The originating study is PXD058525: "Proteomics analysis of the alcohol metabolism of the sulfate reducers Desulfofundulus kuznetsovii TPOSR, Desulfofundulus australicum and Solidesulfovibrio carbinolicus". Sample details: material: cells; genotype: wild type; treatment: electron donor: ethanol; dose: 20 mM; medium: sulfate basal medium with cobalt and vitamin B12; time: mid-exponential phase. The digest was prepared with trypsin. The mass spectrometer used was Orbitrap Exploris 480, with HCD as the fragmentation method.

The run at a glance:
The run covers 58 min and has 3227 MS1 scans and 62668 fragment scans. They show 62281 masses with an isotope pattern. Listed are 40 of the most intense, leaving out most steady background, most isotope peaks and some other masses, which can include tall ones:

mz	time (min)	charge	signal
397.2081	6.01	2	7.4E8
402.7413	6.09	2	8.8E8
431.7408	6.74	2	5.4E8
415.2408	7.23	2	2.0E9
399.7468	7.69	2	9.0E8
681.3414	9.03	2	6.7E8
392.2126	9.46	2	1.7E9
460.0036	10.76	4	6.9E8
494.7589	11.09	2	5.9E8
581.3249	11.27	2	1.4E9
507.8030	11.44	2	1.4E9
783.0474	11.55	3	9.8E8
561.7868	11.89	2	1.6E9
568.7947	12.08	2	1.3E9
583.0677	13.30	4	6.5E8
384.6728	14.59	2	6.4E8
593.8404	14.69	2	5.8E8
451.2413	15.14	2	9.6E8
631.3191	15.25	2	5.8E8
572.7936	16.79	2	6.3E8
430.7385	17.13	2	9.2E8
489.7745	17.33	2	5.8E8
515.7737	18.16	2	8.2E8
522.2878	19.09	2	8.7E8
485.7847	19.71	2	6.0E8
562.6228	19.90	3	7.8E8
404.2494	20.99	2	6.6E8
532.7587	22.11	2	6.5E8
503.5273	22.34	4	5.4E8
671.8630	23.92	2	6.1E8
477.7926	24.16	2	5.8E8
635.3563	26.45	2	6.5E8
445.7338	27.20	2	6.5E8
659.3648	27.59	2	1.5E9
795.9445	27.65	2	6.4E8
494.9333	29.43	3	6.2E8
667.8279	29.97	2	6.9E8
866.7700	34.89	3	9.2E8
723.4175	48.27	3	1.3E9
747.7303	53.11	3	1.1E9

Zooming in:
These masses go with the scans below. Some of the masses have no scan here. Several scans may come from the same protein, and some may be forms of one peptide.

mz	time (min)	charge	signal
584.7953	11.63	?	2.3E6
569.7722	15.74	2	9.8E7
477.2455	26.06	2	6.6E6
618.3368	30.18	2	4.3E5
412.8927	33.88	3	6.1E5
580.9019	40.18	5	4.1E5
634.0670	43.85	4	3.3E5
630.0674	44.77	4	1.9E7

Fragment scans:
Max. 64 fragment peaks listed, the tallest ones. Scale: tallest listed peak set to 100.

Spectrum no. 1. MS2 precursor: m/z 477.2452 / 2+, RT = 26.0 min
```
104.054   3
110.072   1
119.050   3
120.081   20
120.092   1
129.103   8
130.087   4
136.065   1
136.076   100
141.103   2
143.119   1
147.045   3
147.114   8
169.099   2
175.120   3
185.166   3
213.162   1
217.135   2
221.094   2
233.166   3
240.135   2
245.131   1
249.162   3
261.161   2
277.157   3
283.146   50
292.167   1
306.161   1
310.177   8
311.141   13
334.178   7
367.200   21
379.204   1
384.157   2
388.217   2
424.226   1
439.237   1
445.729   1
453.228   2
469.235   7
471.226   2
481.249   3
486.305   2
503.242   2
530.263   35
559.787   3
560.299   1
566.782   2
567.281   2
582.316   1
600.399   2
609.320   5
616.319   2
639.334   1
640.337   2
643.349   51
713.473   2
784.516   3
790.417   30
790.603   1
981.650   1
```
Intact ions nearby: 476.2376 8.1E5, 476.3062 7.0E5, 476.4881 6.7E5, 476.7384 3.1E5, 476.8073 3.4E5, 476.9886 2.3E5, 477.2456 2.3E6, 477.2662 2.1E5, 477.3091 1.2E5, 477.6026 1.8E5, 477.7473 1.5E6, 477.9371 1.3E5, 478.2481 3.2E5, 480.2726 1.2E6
Best match: YFIYGYK (prob. 99%)
Labelled peaks:
147.11 → y1
310.18 → y2
367.20 → y3
530.26 → y4
643.35 → y5
790.42 → y6
311.14 → b2
424.23 → b3
129.10 → y1-H2O
130.09 → y1-NH3
292.17 → y2-H2O
283.15 → a2
221.09 → int. YG
233.17 → int. FI-CO
249.16 → int. IY-CO
261.16 → int. FI
277.16 → int. IY
334.18 → int. IYG
384.16 → int. YGY
481.25 → int. FIYG
120.08 → imm. F
136.08 → imm. Y

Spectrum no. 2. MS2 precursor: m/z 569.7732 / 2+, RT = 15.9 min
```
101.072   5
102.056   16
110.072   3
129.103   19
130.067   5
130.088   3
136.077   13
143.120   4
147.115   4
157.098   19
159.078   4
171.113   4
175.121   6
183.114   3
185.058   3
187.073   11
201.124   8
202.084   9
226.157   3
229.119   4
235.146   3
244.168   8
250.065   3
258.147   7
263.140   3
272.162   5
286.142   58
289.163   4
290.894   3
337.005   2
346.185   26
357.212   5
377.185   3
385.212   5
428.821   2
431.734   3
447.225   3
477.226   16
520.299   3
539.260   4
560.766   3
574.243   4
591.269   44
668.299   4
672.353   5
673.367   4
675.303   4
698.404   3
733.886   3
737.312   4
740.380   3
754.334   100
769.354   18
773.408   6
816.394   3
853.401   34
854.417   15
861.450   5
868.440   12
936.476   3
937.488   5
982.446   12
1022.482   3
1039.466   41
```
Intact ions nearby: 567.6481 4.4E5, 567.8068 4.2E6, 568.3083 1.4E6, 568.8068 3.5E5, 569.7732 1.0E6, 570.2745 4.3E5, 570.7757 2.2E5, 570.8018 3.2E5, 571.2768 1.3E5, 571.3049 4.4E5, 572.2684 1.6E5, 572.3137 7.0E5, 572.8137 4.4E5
Best match: VGEVYNMGGGR (prob. 99%)
Labelled peaks:
175.12 → y1
289.16 → y3
346.19 → y4
477.23 → y5
591.27 → y6
754.33 → y7
853.40 → y8
982.45 → y9
1039.47 → y10
157.10 → b2
286.14 → b3
385.21 → b4
574.24 → y6-NH3
737.31 → y7-NH3
129.10 → a2
258.15 → a3
357.21 → a4
560.77 → precursor-H2O 2+
187.07 → int. GE
201.12 → int. EV-CO
229.12 → int. EV
235.15 → int. VY-CO
263.14 → int. VY
377.19 → int. VYN
102.06 → imm. E
136.08 → imm. Y
Likely interfering peptide: SALVTEYGSGR [z=2] - b2 159.08, b3 272.16, y5 539.26, y6 668.30, y7 769.35

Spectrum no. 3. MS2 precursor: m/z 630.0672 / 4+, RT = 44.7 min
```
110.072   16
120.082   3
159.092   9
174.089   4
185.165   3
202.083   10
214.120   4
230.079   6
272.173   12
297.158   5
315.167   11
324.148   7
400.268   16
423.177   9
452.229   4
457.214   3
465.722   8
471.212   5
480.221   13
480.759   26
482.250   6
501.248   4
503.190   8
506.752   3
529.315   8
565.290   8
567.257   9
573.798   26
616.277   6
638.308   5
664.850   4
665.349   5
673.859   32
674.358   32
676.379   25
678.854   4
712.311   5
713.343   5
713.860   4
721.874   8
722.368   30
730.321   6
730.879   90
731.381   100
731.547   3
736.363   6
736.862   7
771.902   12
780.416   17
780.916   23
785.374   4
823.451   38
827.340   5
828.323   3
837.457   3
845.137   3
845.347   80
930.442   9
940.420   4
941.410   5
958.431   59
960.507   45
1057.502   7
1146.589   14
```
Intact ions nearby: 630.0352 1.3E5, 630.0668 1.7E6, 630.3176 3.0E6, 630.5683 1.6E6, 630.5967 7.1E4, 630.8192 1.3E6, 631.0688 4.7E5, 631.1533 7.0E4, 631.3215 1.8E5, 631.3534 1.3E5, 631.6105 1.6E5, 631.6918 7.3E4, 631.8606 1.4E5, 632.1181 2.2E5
Best match: DNIHSYDLVNSLWHFFEKPR (prob. 99%)
Labelled peaks:
272.17 → y2
400.27 → y3
529.32 → y4
676.38 → y5
823.45 → y6
960.51 → y7
480.76 → y7 2+
1146.59 → y8
573.80 → y8 2+
673.86 → y10 2+
730.88 → y11 2+
780.42 → y12 2+
230.08 → b2
480.22 → b4
567.26 → b5
730.32 → b6
845.35 → b7
423.18 → b7 2+
958.43 → b8
1057.50 → b9
565.29 → y8-NH3 2+
664.85 → y10-H2O 2+
665.35 → y10-NH3 2+
721.87 → y11-H2O 2+
722.37 → y11-NH3 2+
771.90 → y12-NH3 2+
712.31 → b6-H2O
827.34 → b7-H2O
828.32 → b7-NH3
940.42 → b8-H2O
941.41 → b8-NH3
471.21 → b8-NH3 2+
202.08 → a2
315.17 → a3
452.23 → a4
930.44 → a8
214.12 → int. VN
324.15 → int. WH
501.25 → int. IHSY
503.19 → int. HSYD
110.07 → imm. H
120.08 → imm. F
159.09 → imm. W
674.36 → y10 2+ 13C
731.38 → y11 2+ 13C
780.92 → y12 2+ 13C

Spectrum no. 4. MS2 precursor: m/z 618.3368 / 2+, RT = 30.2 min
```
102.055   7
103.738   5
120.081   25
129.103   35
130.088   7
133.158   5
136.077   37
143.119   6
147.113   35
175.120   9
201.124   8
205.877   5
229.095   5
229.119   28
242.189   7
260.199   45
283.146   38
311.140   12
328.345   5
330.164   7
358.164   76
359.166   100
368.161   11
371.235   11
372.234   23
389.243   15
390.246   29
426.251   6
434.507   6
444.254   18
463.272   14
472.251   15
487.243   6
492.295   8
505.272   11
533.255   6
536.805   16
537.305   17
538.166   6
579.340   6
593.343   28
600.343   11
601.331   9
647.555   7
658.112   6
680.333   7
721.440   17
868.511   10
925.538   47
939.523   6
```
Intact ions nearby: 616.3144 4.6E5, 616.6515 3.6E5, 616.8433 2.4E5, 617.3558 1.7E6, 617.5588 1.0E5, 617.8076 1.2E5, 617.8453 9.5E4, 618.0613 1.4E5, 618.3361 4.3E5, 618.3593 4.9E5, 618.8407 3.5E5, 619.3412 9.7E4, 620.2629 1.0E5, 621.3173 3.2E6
Best match: YFGFKTGIFR (prob. 99%)
Labelled peaks:
175.12 → y1
492.30 → y4
593.34 → y5
721.44 → y6
868.51 → y7
925.54 → y8
463.27 → y8 2+
536.81 → y9 2+
311.14 → b2
368.16 → b3
426.25 → y7-NH3 2+
283.15 → a2
120.08 → imm. F
136.08 → imm. Y
537.31 → y9 2+ 13C

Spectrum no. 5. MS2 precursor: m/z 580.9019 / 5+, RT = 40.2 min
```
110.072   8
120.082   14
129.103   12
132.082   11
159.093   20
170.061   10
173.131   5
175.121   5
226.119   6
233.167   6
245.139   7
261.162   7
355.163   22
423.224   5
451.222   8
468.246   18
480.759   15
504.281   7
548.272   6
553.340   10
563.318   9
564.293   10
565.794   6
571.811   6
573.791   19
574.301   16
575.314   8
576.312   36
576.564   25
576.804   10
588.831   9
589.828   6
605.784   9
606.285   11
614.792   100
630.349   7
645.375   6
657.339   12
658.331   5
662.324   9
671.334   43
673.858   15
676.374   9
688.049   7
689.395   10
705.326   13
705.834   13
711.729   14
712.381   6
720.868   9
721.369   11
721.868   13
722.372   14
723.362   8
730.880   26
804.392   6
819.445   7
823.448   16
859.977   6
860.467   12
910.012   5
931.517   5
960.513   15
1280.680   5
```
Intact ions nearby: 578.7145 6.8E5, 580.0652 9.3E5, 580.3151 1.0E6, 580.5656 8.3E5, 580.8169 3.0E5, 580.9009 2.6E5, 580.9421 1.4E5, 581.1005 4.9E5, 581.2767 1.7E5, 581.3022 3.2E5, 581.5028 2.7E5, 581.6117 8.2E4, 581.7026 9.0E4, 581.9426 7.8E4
Against scan 3, this peptide measures about 383.23 Da heavier. The peaks in common include that scan's y5, y6, y7, y7 2+, y8 2+, y10 2+ and y11 2+. Shifted by that mass, divided by the ion's charge: that scan's b7 2+ to 614.79 (b10 2+ here).
Best match: QVRDNIHSYDLVNSLWHFFEKPR (prob. 90%)
Labelled peaks:
175.12 → y1
676.37 → y5
823.45 → y6
960.51 → y7
480.76 → y7 2+
573.79 → y8 2+
630.35 → y9 2+
673.86 → y10 2+
730.88 → y11 2+
614.79 → b10 2+
671.33 → b11 2+
720.87 → b12 2+
721.87 → y11-H2O 2+
722.37 → y11-NH3 2+
423.22 → b7-H2O 2+
548.27 → b9-H2O 2+
605.78 → b10-H2O 2+
606.29 → b10-NH3 2+
662.32 → b11-H2O 2+
110.07 → imm. H
120.08 → imm. F
159.09 → imm. W
721.37 → b12 2+ 13C

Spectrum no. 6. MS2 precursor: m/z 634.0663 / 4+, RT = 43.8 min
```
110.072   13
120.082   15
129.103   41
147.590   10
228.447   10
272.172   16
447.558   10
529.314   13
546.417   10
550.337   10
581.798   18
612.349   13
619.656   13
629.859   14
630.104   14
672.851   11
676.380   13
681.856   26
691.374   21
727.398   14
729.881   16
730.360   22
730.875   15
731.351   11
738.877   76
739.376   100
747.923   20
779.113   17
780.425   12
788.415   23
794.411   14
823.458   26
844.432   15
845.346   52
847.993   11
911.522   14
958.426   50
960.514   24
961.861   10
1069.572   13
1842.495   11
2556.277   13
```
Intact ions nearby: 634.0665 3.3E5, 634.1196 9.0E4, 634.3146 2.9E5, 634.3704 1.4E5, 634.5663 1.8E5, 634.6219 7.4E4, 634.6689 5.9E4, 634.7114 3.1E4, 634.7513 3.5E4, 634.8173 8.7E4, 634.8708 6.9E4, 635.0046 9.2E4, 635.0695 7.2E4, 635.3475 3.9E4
Compared with scan 3, the neutral mass is about 16.00 Da heavier. The peaks in common include that scan's b7, b8, y2, y4, y5, y6 and y7. Shifted by that mass, divided by the ion's charge: scan 3's y8 2+ to 581.80, y10 2+ to 681.86, y11 2+ to 738.88, y12 2+ to 788.42.
Best match: DNIHSYDLVNSLW(ox)HFFEKPR (prob. 75%)
Labelled peaks:
272.17 → y2
529.31 → y4
676.38 → y5
823.46 → y6
960.51 → y7
581.80 → y8 2+
681.86 → y10 2+
738.88 → y11 2+
788.42 → y12 2+
845.35 → b7
958.43 → b8
672.85 → y10-H2O 2+
729.88 → y11-H2O 2+
730.36 → y11-NH3 2+
110.07 → imm. H
120.08 → imm. F
739.38 → y11 2+ 13C

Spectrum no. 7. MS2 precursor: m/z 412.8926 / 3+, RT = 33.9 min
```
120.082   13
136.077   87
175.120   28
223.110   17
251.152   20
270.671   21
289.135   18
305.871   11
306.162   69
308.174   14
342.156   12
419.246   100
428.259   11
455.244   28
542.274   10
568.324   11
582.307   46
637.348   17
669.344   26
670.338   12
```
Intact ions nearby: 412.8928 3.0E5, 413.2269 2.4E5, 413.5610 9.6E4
Best match: LHGFLSYLMR (prob. 99%)
Labelled peaks:
175.12 → y1
306.16 → y2
419.25 → y3
582.31 → y4
669.34 → y5
251.15 → b2
308.17 → b3
455.24 → b4
568.32 → b5
289.14 → y2-NH3
637.35 → b6-H2O
342.16 → int. HGF
120.08 → imm. F
136.08 → imm. Y

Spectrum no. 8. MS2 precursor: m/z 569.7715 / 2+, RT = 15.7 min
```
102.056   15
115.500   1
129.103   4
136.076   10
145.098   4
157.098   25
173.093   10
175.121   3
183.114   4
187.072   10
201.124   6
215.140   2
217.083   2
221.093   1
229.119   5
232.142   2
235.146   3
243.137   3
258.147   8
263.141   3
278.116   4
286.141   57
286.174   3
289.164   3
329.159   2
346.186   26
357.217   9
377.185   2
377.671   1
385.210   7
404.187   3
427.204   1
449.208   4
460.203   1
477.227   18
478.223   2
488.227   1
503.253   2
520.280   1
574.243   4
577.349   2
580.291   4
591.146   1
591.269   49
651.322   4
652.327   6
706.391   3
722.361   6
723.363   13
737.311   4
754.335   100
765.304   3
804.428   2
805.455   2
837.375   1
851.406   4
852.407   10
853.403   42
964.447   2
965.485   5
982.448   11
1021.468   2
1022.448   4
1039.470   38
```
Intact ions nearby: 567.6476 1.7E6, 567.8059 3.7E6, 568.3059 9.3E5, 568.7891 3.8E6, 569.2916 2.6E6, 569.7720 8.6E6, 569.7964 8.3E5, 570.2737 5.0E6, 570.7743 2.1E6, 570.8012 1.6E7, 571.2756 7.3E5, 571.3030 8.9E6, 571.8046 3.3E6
The same precursor as scan 2 and at about the same time. The peaks in common include that scan's y3, y4, y5, y6, y7, y8, y9 and y10.
Best match: VGEVYNMGGGR (prob. 99%)
Labelled peaks:
175.12 → y1
232.14 → y2
289.16 → y3
346.19 → y4
477.23 → y5
591.27 → y6
754.34 → y7
377.67 → y7 2+
853.40 → y8
427.20 → y8 2+
982.45 → y9
1039.47 → y10
157.10 → b2
286.14 → b3
385.21 → b4
329.16 → y4-NH3
460.20 → y5-NH3
574.24 → y6-NH3
737.31 → y7-NH3
1021.47 → y10-H2O
1022.45 → y10-NH3
129.10 → a2
258.15 → a3
357.22 → a4
187.07 → int. GE
201.12 → int. EV-CO
229.12 → int. EV
235.15 → int. VY-CO
263.14 → int. VY
278.12 → int. YN
377.19 → int. VYN
449.21 → int. GEVY
102.06 → imm. E
136.08 → imm. Y

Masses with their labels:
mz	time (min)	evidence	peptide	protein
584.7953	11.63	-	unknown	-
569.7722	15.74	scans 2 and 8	VGEVYNMGGGR	NAD-dependent epimerase (A0A4P6HGZ1)
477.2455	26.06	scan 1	YFIYGYK	NAD-dependent epimerase (A0A4P6HGZ1)
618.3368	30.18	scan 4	YFGFKTGIFR	NAD-dependent epimerase (A0A4P6HGZ1)
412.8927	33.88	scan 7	LHGFLSYLMR	NAD-dependent epimerase (A0A4P6HGZ1)
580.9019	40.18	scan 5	QVRDNIHSYDLVNSLWHFFEKPR	NAD-dependent epimerase (A0A4P6HGZ1)
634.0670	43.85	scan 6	DNIHSYDLVNSLW(ox)HFFEKPR (uncertain)	NAD-dependent epimerase (A0A4P6HGZ1), if the peptide is right
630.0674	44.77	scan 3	DNIHSYDLVNSLWHFFEKPR	NAD-dependent epimerase (A0A4P6HGZ1)

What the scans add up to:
- Scans 1, 2, 3, 4, 5, 7 and 8: 6 peptides of NAD-dependent epimerase (C3Y92_03590, A0A4P6HGZ1, Solidesulfovibrio carbinolicus). These scans cover residues 198-207, 221-230, 238-244 and 247-280 of its 355 residues. Scan 6 may belong here too.